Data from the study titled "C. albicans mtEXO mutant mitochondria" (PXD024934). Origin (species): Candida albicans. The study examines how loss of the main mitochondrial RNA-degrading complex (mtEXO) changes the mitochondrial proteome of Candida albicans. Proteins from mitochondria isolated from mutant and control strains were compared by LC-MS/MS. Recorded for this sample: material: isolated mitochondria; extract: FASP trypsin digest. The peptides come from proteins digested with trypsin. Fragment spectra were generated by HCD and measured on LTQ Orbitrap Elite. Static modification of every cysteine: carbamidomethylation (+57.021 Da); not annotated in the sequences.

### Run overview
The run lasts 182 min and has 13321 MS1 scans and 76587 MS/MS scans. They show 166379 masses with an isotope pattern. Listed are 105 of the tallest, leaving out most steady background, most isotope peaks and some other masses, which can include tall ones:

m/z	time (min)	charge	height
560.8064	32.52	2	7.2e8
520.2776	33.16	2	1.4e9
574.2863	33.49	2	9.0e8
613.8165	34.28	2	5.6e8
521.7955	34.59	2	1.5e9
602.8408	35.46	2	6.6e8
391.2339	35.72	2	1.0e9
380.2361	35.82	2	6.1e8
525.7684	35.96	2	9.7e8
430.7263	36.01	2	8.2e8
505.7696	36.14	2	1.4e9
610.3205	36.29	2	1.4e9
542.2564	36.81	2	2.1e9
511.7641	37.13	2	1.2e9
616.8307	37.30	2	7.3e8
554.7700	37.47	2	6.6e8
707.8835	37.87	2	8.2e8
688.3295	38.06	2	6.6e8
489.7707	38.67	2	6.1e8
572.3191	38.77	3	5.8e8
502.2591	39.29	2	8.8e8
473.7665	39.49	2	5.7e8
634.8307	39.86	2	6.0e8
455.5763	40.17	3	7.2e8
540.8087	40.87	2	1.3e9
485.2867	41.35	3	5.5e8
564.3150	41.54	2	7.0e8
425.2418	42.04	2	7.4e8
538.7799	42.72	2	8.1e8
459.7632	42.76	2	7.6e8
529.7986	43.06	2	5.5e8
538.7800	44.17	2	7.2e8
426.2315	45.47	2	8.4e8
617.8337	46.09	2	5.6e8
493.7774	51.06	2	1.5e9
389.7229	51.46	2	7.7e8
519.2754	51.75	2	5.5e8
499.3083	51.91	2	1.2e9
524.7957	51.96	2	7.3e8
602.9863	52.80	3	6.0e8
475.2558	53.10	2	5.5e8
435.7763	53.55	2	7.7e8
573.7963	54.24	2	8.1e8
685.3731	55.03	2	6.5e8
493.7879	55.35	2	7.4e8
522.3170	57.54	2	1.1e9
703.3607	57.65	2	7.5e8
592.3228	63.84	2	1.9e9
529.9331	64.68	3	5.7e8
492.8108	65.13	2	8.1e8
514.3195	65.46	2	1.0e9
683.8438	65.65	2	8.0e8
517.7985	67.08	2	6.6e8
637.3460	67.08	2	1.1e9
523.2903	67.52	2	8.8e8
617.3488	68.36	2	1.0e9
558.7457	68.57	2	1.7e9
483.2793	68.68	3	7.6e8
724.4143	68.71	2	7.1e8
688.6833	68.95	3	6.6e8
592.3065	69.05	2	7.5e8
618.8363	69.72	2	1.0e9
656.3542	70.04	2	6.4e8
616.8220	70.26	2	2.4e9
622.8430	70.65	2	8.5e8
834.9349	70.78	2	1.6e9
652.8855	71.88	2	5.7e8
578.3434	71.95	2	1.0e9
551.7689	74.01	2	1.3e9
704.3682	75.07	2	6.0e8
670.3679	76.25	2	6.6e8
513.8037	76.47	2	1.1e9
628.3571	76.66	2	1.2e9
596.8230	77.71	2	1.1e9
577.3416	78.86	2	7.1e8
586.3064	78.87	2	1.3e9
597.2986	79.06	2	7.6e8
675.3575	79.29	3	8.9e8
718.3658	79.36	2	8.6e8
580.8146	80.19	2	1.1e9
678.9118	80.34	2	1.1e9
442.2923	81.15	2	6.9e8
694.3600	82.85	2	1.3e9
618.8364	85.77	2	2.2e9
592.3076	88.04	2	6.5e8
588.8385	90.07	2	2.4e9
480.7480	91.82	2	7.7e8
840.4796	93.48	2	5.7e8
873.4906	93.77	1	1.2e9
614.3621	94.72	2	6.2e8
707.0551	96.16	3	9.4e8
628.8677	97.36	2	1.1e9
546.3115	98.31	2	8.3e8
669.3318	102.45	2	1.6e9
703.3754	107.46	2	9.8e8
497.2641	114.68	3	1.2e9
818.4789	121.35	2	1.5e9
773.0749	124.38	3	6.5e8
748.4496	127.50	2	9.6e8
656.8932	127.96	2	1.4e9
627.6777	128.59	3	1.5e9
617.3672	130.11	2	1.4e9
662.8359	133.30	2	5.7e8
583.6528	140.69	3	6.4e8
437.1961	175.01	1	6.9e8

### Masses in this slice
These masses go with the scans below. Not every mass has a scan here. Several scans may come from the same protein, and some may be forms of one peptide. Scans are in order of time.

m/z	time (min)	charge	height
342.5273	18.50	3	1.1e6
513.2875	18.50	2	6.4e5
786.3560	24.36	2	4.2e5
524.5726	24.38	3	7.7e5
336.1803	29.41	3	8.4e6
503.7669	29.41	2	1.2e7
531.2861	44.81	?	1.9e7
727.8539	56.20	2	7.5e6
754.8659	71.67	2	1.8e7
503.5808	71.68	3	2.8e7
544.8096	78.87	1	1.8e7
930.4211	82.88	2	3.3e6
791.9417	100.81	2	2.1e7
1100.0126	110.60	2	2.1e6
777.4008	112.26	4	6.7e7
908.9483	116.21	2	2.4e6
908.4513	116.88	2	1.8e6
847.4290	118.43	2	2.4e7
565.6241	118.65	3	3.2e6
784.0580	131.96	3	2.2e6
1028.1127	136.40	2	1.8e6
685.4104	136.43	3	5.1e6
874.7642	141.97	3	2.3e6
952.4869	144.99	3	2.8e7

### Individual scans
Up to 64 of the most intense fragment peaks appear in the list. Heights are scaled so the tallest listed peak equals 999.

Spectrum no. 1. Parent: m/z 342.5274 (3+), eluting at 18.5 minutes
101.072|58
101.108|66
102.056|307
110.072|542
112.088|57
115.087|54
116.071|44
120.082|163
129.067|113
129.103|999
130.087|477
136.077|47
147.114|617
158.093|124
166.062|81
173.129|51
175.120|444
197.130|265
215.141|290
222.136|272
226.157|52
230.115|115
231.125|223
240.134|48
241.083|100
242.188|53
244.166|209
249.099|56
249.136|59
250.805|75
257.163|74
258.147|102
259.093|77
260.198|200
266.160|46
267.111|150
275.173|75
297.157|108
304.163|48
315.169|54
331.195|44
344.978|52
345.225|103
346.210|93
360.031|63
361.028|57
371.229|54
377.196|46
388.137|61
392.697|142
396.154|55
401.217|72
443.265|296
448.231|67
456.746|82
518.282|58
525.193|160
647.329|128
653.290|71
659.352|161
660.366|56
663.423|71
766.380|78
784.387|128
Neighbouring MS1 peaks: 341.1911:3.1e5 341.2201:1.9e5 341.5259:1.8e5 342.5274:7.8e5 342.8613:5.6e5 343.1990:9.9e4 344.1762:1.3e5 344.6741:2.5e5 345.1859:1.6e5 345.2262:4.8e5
Top candidate: LKHEEELK, 99%
Protein: Vanadate resistance protein (VAN1, Q00314)
Labelled peaks:
101.11: Imm-K
102.06: Imm-E
110.07: Imm-H
129.10: y1-H2O
130.09: y1-NH3
147.11: y1
242.19: b2
260.20: y2
371.23: y3-H2O
388.14: int(EEE)
392.70: y6^2+
396.15: int(HEE)
448.23: y7-NH3^2+
456.75: y7^2+
518.28: y4
647.33: y5
766.38: b6
784.39: y6

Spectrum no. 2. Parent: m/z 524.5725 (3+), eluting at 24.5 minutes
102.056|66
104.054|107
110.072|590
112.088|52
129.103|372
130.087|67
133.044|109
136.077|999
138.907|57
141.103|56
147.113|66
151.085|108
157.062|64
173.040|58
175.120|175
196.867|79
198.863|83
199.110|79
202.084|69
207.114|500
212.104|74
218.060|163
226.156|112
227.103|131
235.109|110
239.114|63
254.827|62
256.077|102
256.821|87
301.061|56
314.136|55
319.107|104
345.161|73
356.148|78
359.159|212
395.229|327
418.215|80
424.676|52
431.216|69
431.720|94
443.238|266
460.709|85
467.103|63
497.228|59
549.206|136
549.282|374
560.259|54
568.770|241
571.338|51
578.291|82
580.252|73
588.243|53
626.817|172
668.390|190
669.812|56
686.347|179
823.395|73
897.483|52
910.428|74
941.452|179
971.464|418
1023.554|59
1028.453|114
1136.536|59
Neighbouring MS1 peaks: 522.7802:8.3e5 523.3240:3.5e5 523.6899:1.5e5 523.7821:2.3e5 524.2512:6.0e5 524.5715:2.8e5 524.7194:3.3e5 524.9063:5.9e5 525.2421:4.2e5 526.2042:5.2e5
Top candidate: AYSNPESHHPNYR, 90%
Protein: Vanadate resistance protein (VAN1, Q00314)
Labelled peaks:
102.06: Imm-E
110.07: Imm-H
112.09: Imm-R-NH3
136.08: Imm-Y
175.12: y1
207.11: a2
235.11: b2
314.14: int(PES)
549.28: y4
560.26: y9-NH3^2+
568.77: y9^2+
686.35: y5
823.40: y6
910.43: y7
1136.54: y9
Probably co-isolated: CGTPEEASAPKPGNR (3+, m/z 524.25): b2 218.06, b3 319.11, y4 443.24, y5 571.34, y6 668.39

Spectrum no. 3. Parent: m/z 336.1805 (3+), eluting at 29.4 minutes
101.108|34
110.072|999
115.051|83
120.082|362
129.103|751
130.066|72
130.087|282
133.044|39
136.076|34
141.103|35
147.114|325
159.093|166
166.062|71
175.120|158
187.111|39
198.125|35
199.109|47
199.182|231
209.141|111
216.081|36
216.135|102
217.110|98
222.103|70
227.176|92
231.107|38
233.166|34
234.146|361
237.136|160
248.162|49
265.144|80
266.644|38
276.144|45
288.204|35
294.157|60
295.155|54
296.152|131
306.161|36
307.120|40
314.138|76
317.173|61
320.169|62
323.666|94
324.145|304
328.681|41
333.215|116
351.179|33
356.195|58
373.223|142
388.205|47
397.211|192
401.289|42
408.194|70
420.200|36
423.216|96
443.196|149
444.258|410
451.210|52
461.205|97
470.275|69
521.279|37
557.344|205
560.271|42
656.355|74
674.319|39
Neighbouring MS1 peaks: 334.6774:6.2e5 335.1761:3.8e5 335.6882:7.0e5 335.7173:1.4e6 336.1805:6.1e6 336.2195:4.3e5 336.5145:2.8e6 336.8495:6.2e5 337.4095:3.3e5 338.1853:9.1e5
Top candidate: GGVHWHVSK, 99%
Protein: Mannan endo-1,6-alpha-mannosidase (CAALFM_C302140CA, A0A1D8PJF0)
Labelled peaks:
101.11: Imm-K
110.07: Imm-H
115.05: b2
129.10: y1-H2O
130.09: y1-NH3
147.11: y1
159.09: Imm-W
216.14: y2-H2O
234.15: y2
265.14: y6^3+
294.16: int(GVH)
317.17: y8^3+
320.17: y5-NH3^2+
328.68: y5^2+
333.22: y3
351.18: b4
388.21: y6-H2O^2+
397.21: y6^2+
423.22: int(VHW)
461.21: int(HWH)
470.28: y4
656.36: y5
674.32: b6

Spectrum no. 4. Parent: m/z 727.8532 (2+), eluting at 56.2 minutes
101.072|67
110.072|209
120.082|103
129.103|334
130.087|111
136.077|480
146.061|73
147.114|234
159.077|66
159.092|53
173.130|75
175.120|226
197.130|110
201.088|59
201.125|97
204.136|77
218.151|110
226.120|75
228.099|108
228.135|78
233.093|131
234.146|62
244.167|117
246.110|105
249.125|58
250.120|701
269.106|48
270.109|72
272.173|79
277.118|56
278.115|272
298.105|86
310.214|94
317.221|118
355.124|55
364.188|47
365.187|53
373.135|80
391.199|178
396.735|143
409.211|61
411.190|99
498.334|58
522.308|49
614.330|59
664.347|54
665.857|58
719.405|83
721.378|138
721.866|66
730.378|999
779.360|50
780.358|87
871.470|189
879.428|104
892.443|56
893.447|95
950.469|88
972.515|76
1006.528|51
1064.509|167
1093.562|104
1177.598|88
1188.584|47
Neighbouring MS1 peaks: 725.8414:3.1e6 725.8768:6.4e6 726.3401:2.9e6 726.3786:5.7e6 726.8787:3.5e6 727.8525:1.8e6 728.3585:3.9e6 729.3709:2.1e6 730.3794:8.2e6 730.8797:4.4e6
Top candidate: NYLNACTTAEVAK, 99%
Protein: Mannan endo-1,6-alpha-mannosidase (CAALFM_C302140CA, A0A1D8PJF0)
Labelled peaks:
129.10: y1-H2O
130.09: y1-NH3
136.08: Imm-Y
147.11: y1
201.13: y2-NH3
218.15: y2
250.12: a2
278.12: b2
317.22: y3
391.20: b3
719.41: y7
879.43: y8
950.47: y9
1064.51: y10
1177.60: y11

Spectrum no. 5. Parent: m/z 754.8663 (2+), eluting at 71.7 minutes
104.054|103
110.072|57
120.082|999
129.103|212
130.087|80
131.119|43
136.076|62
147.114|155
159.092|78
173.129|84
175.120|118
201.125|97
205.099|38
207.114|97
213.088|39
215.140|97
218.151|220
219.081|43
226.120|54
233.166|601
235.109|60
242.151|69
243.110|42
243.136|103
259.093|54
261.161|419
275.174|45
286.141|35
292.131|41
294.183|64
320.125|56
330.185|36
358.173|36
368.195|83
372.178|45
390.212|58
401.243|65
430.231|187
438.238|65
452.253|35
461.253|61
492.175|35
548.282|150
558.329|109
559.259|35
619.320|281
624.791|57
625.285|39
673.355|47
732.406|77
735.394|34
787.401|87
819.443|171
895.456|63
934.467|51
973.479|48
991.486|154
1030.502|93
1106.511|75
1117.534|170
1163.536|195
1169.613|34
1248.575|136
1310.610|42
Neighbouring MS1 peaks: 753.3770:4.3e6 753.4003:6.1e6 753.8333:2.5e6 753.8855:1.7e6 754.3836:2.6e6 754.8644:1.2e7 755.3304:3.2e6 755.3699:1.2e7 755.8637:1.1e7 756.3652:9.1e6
Top candidate: FLMSGWNDKPDAK, 99%
Protein: Mannan endo-1,6-alpha-mannosidase (CAALFM_C302140CA, A0A1D8PJF0)
Labelled peaks:
104.05: Imm-M
120.08: Imm-F
129.10: y1-H2O
130.09: y1-NH3
147.11: y1
159.09: Imm-W
201.13: y2-NH3
213.09: int(PD)
218.15: y2
219.08: int(MS)
233.17: a2
261.16: b2
358.17: int(NDK)
430.23: y4
558.33: y5
624.79: y11^2+
673.36: y6
787.40: y7
973.48: y8
1030.50: y9
1117.53: y10
1248.58: y11
Probably co-isolated: LSFGDGDSIASASQR (2+, m/z 755.86): y1 175.12, y3 390.21, y4 461.25, y5 548.28, y6 619.32, y7 732.41, y9 934.47, y10 991.49, y11 1106.51, y12 1163.54, y13 1310.61

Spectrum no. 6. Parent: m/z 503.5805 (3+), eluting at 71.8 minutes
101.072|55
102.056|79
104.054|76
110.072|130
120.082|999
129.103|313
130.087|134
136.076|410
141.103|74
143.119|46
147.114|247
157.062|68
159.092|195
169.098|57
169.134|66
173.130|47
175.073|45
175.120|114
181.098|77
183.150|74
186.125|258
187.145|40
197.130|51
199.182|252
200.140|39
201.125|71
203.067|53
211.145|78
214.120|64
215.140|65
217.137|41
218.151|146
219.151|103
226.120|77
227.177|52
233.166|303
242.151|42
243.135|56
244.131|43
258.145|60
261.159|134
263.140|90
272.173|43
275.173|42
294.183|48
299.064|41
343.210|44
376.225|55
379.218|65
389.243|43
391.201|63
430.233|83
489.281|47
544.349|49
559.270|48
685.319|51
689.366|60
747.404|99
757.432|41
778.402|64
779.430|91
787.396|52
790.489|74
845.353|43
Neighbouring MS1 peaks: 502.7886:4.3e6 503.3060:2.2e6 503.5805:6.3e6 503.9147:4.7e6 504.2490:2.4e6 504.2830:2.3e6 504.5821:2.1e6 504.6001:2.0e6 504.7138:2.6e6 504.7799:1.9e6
The same neutral mass as scan 5, in a different charge state and at about the same time. Shared peaks include scan 5's b2, y1, y2, y4 and y7.
Top candidate: FLMSGWNDKPDAK, 99%
Protein: Mannan endo-1,6-alpha-mannosidase (CAALFM_C302140CA, A0A1D8PJF0)
Labelled peaks:
104.05: Imm-M
120.08: Imm-F
129.10: y1-H2O
130.09: y1-NH3
147.11: y1
159.09: Imm-W
200.14: y2-H2O
201.13: y2-NH3
218.15: y2
233.17: a2
261.16: b2
430.23: y4
559.27: y10^2+
787.40: y7

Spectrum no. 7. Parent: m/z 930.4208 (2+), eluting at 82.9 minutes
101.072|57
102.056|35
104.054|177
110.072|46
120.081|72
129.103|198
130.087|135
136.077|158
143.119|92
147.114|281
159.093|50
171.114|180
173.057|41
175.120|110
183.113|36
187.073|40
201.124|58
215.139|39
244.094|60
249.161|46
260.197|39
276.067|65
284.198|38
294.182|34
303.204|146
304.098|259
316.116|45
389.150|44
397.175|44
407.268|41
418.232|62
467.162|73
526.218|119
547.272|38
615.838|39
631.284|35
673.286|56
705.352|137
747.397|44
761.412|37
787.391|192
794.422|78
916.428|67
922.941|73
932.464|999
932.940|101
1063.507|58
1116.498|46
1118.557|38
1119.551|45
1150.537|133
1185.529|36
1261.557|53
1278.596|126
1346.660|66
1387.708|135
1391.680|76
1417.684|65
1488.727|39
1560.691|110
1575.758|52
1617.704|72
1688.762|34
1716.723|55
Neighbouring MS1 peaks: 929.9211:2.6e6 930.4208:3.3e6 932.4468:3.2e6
Top candidate: DGMYIQSFEPHNTYR picked at isotope +2, 99%
Protein: Mannan endo-1,6-alpha-mannosidase (CAALFM_C302140CA, A0A1D8PJF0)
Labelled peaks:
101.07: Imm-Q
102.06: Imm-E
104.05: Imm-M
110.07: Imm-H
120.08: Imm-F
136.08: Imm-Y
173.06: b2
175.12: y1
304.10: b3
467.16: b4
631.28: y10-NH3^2+
787.39: y6
916.43: y7
1063.51: y8
1150.54: y9
1261.56: y10-NH3
1278.60: y10
1391.68: y11

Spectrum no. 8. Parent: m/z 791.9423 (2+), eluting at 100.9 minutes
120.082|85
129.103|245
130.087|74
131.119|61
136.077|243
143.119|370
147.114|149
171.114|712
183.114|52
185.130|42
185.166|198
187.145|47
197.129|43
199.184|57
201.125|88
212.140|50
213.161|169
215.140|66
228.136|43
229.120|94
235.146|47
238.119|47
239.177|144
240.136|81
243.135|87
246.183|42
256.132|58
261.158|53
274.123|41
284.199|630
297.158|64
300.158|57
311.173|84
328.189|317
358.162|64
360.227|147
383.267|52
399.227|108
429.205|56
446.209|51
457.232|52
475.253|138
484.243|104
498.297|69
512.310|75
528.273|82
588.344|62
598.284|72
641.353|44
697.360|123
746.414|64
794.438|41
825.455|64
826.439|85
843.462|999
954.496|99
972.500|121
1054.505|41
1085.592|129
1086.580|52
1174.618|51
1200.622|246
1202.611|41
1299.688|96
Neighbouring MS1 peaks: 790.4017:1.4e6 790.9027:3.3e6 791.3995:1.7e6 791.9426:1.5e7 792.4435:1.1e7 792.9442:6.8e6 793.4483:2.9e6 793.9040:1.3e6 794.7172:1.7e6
Top candidate: AVLVDLEPGTIDNVK, 99%
Protein: Tubulin beta chain (TUB2, P10875)
Labelled peaks:
129.10: y1-H2O
130.09: y1-NH3
143.12: a2
147.11: y1
171.11: b2
185.17: int(VL-CO)
187.15: int(TI-CO)
197.13: int(TI-H2O)
201.13: int(DL-CO)
213.16: int(VL)
215.14: int(TI)
229.12: int(DL)
238.12: int(PGT-H2O)
243.14: int(LE)
246.18: y2
256.13: int(PGT)
284.20: b3
328.19: int(LVD)
358.16: int(DLE)
360.23: y3
383.27: b4
457.23: int(VDLE)
475.25: y4
484.24: int(PGTID)
498.30: b5
588.34: y5
598.28: int(PGTIDN)
746.41: y7
825.46: y8-H2O
826.44: y8-NH3
843.46: y8
954.50: y9-H2O
972.50: y9
1085.59: y10
1200.62: y11
1299.69: y12

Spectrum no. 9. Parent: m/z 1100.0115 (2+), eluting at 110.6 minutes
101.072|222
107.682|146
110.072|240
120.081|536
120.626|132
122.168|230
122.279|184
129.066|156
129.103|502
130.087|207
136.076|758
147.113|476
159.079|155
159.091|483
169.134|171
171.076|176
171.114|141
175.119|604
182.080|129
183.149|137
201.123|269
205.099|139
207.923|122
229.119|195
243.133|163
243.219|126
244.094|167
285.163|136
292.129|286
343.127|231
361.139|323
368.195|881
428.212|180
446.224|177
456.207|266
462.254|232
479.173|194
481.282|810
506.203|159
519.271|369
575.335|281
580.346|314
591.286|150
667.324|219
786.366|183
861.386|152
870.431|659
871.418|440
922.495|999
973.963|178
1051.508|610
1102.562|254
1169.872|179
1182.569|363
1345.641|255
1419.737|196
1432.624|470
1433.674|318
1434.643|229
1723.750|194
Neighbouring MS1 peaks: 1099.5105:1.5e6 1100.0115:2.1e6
Top candidate: GTSDLYQSYMEPSYIESVK picked at isotope +2, 90%
Protein: Vanadate resistance protein (VAN1, Q00314)
Labelled peaks:
101.07: Imm-Q
129.10: y1-H2O
130.09: y1-NH3
136.08: Imm-Y
147.11: y1
159.08: b2
343.13: b4-H2O
361.14: b4
456.21: b5-H2O
462.25: y4
575.34: y5
922.50: y8
1182.57: y10
1345.64: y11

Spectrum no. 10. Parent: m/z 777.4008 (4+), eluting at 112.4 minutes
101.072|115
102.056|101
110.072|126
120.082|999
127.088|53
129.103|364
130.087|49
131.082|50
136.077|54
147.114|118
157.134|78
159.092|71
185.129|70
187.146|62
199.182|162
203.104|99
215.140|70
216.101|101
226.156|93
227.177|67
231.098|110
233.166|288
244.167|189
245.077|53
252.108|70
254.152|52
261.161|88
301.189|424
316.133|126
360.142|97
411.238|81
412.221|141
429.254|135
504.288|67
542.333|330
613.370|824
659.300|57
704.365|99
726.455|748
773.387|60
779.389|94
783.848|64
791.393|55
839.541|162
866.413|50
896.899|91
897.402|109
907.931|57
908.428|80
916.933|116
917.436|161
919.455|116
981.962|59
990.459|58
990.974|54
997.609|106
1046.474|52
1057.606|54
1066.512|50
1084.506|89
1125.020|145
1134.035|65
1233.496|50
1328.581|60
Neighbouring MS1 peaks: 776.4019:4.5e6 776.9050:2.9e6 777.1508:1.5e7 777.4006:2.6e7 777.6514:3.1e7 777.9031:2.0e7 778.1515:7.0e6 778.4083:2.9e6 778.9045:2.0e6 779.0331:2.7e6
Top candidate: no peptide assigned

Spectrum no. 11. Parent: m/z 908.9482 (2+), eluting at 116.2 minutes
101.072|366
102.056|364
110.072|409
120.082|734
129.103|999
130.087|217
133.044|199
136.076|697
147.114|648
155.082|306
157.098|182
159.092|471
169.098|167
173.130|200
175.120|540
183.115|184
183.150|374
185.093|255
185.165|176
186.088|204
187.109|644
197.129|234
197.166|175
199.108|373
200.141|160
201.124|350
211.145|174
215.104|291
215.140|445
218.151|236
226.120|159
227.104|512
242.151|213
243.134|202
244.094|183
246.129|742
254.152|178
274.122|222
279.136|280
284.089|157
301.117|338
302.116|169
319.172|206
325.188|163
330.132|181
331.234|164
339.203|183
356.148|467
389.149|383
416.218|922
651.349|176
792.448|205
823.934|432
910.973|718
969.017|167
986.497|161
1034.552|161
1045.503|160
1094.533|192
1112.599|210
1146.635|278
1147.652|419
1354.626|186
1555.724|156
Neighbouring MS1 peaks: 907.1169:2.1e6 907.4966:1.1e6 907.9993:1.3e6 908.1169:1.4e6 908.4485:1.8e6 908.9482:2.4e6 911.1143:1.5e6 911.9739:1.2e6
Top candidate: CIDWQIQVLQDPGDK picked at isotope +2, 65%; none of these, 35%
Protein: Mannan endo-1,6-alpha-mannosidase (CAALFM_C302140CA, A0A1D8PJF0), if the peptide is right
Labelled peaks:
101.07: Imm-Q
129.10: y1-H2O
130.09: y1-NH3
133.04: a1
147.11: y1
159.09: Imm-W
246.13: a2
274.12: b2
389.15: b3
416.22: y4
1112.60: y10

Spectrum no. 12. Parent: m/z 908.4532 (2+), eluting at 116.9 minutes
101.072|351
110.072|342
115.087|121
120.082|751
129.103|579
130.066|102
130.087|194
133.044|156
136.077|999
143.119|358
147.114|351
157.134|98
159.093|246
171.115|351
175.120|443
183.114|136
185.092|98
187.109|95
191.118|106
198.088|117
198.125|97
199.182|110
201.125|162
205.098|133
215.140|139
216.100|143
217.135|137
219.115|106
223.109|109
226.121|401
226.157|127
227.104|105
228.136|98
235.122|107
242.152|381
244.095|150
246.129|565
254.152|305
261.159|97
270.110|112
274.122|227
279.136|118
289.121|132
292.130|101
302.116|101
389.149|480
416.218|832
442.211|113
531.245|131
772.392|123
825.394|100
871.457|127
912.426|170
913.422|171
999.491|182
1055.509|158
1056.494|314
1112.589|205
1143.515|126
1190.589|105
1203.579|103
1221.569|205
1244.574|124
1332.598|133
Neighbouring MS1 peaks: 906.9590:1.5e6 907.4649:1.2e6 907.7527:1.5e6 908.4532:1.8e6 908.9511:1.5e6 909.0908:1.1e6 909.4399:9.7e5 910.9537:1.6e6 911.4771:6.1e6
Top candidate: CIDWQIQVLQDPGDK picked at isotope +1, 90%
Protein: Mannan endo-1,6-alpha-mannosidase (CAALFM_C302140CA, A0A1D8PJF0)
Labelled peaks:
101.07: Imm-Q
129.10: y1-H2O
130.09: y1-NH3
133.04: a1
147.11: y1
159.09: Imm-W
246.13: a2
270.11: int(DPG)
274.12: b2
389.15: b3
416.22: y4
531.25: y5
772.39: y7
871.46: y8
999.49: y9
1112.59: y10

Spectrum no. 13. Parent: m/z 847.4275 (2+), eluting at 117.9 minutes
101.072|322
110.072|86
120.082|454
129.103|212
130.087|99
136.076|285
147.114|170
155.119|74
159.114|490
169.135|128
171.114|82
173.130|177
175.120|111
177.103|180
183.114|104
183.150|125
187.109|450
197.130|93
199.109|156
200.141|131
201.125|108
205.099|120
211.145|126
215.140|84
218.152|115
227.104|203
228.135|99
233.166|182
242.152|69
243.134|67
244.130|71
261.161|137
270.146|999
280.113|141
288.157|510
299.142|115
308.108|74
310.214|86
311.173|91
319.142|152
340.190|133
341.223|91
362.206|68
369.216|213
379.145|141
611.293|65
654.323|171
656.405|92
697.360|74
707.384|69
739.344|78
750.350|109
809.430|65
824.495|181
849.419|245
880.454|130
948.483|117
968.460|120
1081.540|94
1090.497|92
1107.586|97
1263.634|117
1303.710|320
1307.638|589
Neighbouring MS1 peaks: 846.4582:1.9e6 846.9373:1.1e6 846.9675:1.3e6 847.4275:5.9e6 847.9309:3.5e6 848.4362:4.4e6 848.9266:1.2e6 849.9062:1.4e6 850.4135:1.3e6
Top candidate: SVTVPELTQQMFDAK, 99%
Protein: Tubulin beta chain (TUB2, P10875)
Labelled peaks:
101.07: Imm-Q
120.08: Imm-F
129.10: y1-H2O
130.09: y1-NH3
147.11: y1
159.11: a2
169.14: int(VP-CO)
187.11: b2
197.13: int(VP)
199.11: int(PE-CO)
200.14: y2-H2O
201.13: y2-NH3
215.14: int(LT)
218.15: y2
227.10: int(PE)
243.13: int(EL)
270.15: b3-H2O
288.16: b3
340.19: int(PEL)
369.22: b4-H2O
611.29: y5
654.32: y11^2+
697.36: int(PELTQQ)
739.34: y6
968.46: y8
1081.54: y9
1307.64: y11

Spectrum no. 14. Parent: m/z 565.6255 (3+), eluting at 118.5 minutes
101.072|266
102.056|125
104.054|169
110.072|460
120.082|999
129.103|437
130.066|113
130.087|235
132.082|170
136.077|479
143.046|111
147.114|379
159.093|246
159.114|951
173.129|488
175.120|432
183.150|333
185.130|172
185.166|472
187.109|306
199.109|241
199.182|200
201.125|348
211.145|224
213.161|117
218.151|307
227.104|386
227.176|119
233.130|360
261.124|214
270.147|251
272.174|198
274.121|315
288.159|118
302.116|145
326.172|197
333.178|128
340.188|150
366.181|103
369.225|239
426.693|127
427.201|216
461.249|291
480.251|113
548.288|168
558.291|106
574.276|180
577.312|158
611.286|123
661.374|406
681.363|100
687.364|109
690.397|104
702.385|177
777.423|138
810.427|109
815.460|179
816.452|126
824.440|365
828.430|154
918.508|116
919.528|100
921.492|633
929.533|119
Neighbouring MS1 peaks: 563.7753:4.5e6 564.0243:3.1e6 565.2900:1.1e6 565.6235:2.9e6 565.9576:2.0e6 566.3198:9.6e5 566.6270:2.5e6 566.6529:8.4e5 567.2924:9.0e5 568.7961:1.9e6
Top candidate: SVTVPELTQQMFDAK picked at isotope +1, 99%
Protein: Tubulin beta chain (TUB2, P10875)
Labelled peaks:
101.07: Imm-Q
102.06: Imm-E
104.05: Imm-M
120.08: Imm-F
129.10: y1-H2O
130.09: y1-NH3
147.11: y1
159.11: a2
187.11: b2
201.13: y2-NH3
218.15: y2
270.15: b3-H2O
288.16: b3
326.17: int(VPE)
333.18: y3
340.19: int(PEL)
480.25: y4
611.29: y5

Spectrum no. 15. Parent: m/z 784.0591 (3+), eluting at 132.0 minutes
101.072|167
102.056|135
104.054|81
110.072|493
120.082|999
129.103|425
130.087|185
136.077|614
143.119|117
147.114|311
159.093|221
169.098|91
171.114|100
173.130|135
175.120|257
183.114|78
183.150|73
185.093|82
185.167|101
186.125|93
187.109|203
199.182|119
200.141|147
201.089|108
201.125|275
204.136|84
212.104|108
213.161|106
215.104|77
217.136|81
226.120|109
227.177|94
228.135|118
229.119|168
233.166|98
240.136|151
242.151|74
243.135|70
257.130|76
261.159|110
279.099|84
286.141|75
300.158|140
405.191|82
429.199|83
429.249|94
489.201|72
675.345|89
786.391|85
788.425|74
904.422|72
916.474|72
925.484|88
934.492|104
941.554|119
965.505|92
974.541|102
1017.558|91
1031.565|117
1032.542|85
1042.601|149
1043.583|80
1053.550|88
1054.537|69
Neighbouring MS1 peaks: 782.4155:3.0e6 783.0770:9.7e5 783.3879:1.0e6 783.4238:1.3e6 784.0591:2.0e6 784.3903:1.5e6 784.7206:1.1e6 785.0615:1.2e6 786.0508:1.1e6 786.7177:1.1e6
Top candidate: FINHCCSPSCTAKIIKVEGK picked at isotope +1, 25%; QGVHFPAFTFLNHAETEAFGK picked at isotope +2, 5%; none of these, 70%
Different peptides fit this precursor.
Labelled peaks under the best match:
102.06: Imm-E
110.07: Imm-H
120.08: Imm-F
129.10: y1-H2O
130.09: y1-NH3
147.11: y1
186.13: y2-H2O
187.11: y2-NH3
204.14: y2
233.17: a2
261.16: b2
286.14: int(VEG)

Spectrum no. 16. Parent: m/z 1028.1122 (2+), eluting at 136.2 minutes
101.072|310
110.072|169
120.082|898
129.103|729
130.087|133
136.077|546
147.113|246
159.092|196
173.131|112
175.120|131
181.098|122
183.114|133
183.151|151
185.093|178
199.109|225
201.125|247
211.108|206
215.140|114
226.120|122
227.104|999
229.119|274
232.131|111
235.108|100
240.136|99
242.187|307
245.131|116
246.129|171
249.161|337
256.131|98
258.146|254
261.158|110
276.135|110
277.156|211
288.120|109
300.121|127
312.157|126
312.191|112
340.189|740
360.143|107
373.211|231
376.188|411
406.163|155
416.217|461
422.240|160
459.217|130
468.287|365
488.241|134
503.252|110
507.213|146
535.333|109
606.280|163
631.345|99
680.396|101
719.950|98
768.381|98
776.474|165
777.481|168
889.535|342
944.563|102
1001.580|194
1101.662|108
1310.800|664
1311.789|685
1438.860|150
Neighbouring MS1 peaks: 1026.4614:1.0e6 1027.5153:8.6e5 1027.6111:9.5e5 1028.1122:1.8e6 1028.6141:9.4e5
Top candidate: IYPELKPLVGPAIQIFQK picked at isotope +1, 99%
Protein: Mannan endo-1,6-alpha-mannosidase (CAALFM_C302140CA, A0A1D8PJF0)
Labelled peaks:
101.07: Imm-Q
120.08: Imm-F
129.10: y1-H2O
130.09: y1-NH3
136.08: Imm-Y
147.11: y1
226.12: int(GPA)
249.16: a2
258.15: y2-NH3
277.16: b2
340.19: int(PEL)
422.24: y3
468.29: int(PELK)
503.25: b4
535.33: y4
719.95: y13^2+
776.47: y6
777.48: y6 M+1
889.54: y16^2+
944.56: y8
1001.58: y9
1310.80: y12
1438.86: y13

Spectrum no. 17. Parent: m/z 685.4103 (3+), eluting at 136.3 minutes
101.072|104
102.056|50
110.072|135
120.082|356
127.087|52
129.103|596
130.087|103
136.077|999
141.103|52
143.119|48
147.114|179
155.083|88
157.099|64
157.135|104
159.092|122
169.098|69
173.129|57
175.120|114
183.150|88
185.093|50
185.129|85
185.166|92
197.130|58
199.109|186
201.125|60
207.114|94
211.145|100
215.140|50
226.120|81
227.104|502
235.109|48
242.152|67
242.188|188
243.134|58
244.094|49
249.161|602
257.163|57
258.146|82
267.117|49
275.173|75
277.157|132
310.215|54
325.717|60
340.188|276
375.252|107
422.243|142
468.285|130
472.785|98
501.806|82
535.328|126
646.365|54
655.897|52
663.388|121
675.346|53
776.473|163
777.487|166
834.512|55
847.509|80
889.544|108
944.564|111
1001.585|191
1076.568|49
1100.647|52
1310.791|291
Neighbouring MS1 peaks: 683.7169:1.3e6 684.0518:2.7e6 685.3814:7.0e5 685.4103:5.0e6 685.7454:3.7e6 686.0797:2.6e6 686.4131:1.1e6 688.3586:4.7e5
Top candidate: IYPELKPLVGPAIQIFQK, 99%
Protein: Mannan endo-1,6-alpha-mannosidase (CAALFM_C302140CA, A0A1D8PJF0)
Labelled peaks:
101.07: Imm-Q
102.06: Imm-E
120.08: Imm-F
127.09: int(GP-CO)
129.10: y1-H2O
130.09: y1-NH3
136.08: Imm-Y
141.10: int(PA-CO)
147.11: y1
155.08: int(GP)
157.10: int(VG)
157.14: int(AI-CO)
169.10: int(PA)
183.15: int(PL-CO)
185.13: int(AI)
199.11: int(PE-CO)
211.15: int(PL)
215.14: int(EL-CO)
226.12: int(GPA)
227.10: int(PE)
242.15: int(IQ)
242.19: int(LK)
243.13: int(EL)
249.16: a2
257.16: y2-H2O
258.15: y2-NH3
275.17: y2
277.16: b2
310.22: int(PLV)
340.19: int(PEL)
422.24: y3
468.29: int(PELK)
472.79: y8^2+
535.33: y4
646.37: y5-NH3
655.90: y12^2+
663.39: y5
776.47: y6
847.51: y7
889.54: y16^2+
944.56: y8
1001.59: y9
1100.65: y10
1310.79: y12

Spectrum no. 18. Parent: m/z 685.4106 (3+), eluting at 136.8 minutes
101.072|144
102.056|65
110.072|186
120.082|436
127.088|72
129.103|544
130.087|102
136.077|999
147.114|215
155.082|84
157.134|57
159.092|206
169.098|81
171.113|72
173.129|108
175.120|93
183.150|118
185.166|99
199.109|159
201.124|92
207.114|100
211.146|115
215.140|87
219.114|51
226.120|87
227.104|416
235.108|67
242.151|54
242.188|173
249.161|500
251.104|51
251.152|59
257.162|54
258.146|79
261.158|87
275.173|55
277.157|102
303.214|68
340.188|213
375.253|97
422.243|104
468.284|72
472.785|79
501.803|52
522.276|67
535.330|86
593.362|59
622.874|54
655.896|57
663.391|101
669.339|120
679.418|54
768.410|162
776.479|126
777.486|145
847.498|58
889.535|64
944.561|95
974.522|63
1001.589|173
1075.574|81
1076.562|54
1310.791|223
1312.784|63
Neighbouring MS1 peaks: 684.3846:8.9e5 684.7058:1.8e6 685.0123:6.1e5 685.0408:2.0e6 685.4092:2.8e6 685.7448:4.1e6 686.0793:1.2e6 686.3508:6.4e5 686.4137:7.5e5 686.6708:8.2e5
Same precursor as scan 17. The peaks in common include scan 17's y6, y7, y8, y8^2+, y9, y12, y12^2+ and y16^2+.
Top candidate: IYPELKPLVGPAIQIFQK, 99%
Protein: Mannan endo-1,6-alpha-mannosidase (CAALFM_C302140CA, A0A1D8PJF0)
Labelled peaks:
101.07: Imm-Q
102.06: Imm-E
120.08: Imm-F
127.09: int(GP-CO)
129.10: y1-H2O
130.09: y1-NH3
136.08: Imm-Y
147.11: y1
155.08: int(GP)
169.10: int(PA)
183.15: int(PL-CO)
199.11: int(PE-CO)
211.15: int(PL)
226.12: int(GPA)
227.10: int(PE)
242.15: int(IQ)
242.19: int(LK)
249.16: a2
257.16: y2-H2O
258.15: y2-NH3
275.17: y2
277.16: b2
340.19: int(PEL)
422.24: y3
468.28: int(PELK)
472.79: y8^2+
535.33: y4
593.36: y16^3+
655.90: y12^2+
663.39: y5
679.42: precursor-H2O^3+
776.48: y6
847.50: y7
889.54: y16^2+
944.56: y8
1001.59: y9
1310.79: y12

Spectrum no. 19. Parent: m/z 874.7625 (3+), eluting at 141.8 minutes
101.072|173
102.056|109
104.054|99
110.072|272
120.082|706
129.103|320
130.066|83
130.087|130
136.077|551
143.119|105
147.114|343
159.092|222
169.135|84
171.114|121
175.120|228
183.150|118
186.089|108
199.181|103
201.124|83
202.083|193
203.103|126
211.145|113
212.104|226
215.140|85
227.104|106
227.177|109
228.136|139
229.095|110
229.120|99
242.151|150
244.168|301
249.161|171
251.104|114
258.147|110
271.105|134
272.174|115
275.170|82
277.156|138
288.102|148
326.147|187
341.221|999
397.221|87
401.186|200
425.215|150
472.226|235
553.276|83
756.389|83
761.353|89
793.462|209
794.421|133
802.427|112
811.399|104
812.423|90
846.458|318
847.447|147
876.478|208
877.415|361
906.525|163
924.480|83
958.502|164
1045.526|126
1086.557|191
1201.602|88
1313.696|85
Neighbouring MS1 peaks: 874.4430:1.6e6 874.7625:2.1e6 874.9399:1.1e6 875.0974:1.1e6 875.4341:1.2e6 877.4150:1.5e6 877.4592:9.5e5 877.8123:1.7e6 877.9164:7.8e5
Top candidate: NSSYFVDWIPNNVQTAVCSVPPK, 90%
Protein: Tubulin beta chain (TUB2, P10875)
Labelled peaks:
101.07: Imm-Q
120.08: Imm-F
129.10: y1-H2O
130.09: y1-NH3
136.08: Imm-Y
147.11: y1
159.09: Imm-W
171.11: y3^2+
202.08: b2
244.17: y2
271.11: b3-H2O
326.15: int(PNN)
341.22: y3
401.19: int(VDW)
425.22: int(PNNV)
553.28: int(PNNVQ)
812.42: y15^2+
958.50: y9
1086.56: y10

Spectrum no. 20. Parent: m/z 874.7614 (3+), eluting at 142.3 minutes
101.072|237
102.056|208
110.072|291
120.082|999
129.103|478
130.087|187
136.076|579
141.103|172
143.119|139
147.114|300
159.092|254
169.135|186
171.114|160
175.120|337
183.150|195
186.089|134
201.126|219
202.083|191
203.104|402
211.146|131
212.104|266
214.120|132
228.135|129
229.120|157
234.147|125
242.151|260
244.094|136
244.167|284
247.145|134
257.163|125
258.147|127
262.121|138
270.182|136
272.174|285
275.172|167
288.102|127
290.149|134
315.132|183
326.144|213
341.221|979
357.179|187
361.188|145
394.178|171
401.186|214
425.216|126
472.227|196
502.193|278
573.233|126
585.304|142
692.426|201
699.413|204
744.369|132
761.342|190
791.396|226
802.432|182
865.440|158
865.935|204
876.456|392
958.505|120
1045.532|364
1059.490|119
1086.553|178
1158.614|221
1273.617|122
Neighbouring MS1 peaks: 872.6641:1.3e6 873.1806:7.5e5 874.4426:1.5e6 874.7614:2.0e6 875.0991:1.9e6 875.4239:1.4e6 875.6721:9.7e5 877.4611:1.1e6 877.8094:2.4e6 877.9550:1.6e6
Same precursor as scan 19. The peaks in common include that scan's b2, y1, y2, y3, y3^2+ and y9.
Top candidate: NSSYFVDWIPNNVQTAVCSVPPK, 90%
Protein: Tubulin beta chain (TUB2, P10875)
Labelled peaks:
101.07: Imm-Q
120.08: Imm-F
129.10: y1-H2O
130.09: y1-NH3
136.08: Imm-Y
147.11: y1
159.09: Imm-W
171.11: y3^2+
202.08: b2
244.17: y2
341.22: y3
401.19: int(VDW)
425.22: int(PNNV)
958.51: y9
Probably co-isolated: QGEFGALGWADDLIQK (2+, m/z 874.45): b2 186.09, y2 275.17, b3 315.13, y7 802.43, y9 1045.53, y10 1158.61

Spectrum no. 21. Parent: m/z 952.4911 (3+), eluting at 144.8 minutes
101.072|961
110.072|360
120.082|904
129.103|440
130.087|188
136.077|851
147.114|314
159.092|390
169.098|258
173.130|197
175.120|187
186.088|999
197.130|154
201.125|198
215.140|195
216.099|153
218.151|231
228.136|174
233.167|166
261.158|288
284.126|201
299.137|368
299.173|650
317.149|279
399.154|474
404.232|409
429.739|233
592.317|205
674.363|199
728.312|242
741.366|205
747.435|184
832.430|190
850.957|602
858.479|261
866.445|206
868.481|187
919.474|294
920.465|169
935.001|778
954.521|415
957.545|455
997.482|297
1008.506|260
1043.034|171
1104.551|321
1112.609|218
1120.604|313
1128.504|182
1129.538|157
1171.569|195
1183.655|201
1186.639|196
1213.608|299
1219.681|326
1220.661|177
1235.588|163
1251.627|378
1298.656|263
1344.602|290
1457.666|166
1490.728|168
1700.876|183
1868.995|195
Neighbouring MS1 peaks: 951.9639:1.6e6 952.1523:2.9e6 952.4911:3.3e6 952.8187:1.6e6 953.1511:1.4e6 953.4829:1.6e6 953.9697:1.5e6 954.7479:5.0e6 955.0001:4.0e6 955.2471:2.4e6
Top candidate: TSQIGNLFRPDNFIFGQSSAGNVWAK picked at isotope +1, 80%; TSQIGNLFRPDN[+0.9840]FIFGQSSAGNVWAK, 5%; none of these, 15%
Deamidation and a 13C precursor both add about 1 Da.
Protein: Tubulin beta chain (TUB2, P10875)
Labelled peaks under the best match:
101.07: Imm-Q
120.08: Imm-F
129.10: y1-H2O
130.09: y1-NH3
147.11: y1
159.09: Imm-W
201.13: y2-NH3
216.10: int(SAG)
218.15: y2
299.14: b3-H2O
299.17: int(QIG)
317.15: b3
404.23: y3
674.36: y6
832.43: y8
919.47: y9
997.48: y18^2+
1104.55: y11
1251.63: y12
1490.73: b13

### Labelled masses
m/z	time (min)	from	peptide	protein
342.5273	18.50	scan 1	LKHEEELK	VAN1
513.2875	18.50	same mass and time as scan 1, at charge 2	LKHEEELK	VAN1
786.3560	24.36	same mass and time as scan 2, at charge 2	AYSNPESHHPNYR	VAN1
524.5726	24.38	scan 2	AYSNPESHHPNYR	VAN1
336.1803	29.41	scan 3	GGVHWHVSK	Mannan endo-1,6-alpha-mannosidase (A0A1D8PJF0)
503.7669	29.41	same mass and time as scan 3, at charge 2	GGVHWHVSK	Mannan endo-1,6-alpha-mannosidase (A0A1D8PJF0)
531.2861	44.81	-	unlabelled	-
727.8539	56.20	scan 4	NYLNACTTAEVAK	Mannan endo-1,6-alpha-mannosidase (A0A1D8PJF0)
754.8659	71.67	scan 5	FLMSGWNDKPDAK	Mannan endo-1,6-alpha-mannosidase (A0A1D8PJF0)
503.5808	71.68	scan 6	FLMSGWNDKPDAK	Mannan endo-1,6-alpha-mannosidase (A0A1D8PJF0)
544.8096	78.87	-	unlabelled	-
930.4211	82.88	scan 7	DGMYIQSFEPHNTYR picked at isotope +2	Mannan endo-1,6-alpha-mannosidase (A0A1D8PJF0)
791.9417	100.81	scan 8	AVLVDLEPGTIDNVK	TUB2
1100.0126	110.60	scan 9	GTSDLYQSYMEPSYIESVK picked at isotope +2	VAN1
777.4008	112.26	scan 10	unlabelled	-
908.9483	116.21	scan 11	CIDWQIQVLQDPGDK picked at isotope +2 (uncertain)	Mannan endo-1,6-alpha-mannosidase (A0A1D8PJF0), if the peptide is right
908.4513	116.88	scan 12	CIDWQIQVLQDPGDK picked at isotope +1	Mannan endo-1,6-alpha-mannosidase (A0A1D8PJF0)
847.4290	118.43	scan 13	SVTVPELTQQMFDAK	TUB2
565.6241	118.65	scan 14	SVTVPELTQQMFDAK picked at isotope +1	TUB2
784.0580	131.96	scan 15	FINHCCSPSCTAKIIKVEGK picked at isotope +1 (only a guess)	-
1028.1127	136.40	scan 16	IYPELKPLVGPAIQIFQK picked at isotope +1	Mannan endo-1,6-alpha-mannosidase (A0A1D8PJF0)
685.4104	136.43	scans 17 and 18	IYPELKPLVGPAIQIFQK	Mannan endo-1,6-alpha-mannosidase (A0A1D8PJF0)
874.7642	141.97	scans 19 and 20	NSSYFVDWIPNNVQTAVCSVPPK	TUB2
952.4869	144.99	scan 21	TSQIGNLFRPDNFIFGQSSAGNVWAK picked at isotope +1 (uncertain)	TUB2

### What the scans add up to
- Scans 1, 2 and 9: 3 peptides of Vanadate resistance protein (VAN1, Q00314). These scans cover residues 162-169, 176-194 and 196-208 of its 442 residues.
- Scans 3, 4, 5, 6, 7, 12, 16, 17 and 18: 6 peptides of Mannan endo-1,6-alpha-mannosidase (CAALFM_C302140CA, A0A1D8PJF0). These scans cover residues 65-82, 137-149, 152-173, 196-210 and 334-348 of its 405 residues. Scan 11 may belong here too.
- Scans 8, 13, 14, 19, 20 and 21: 4 peptides of Tubulin beta chain (TUB2, P10875). These scans cover residues 63-103, 283-297 and 337-359 of its 449 residues.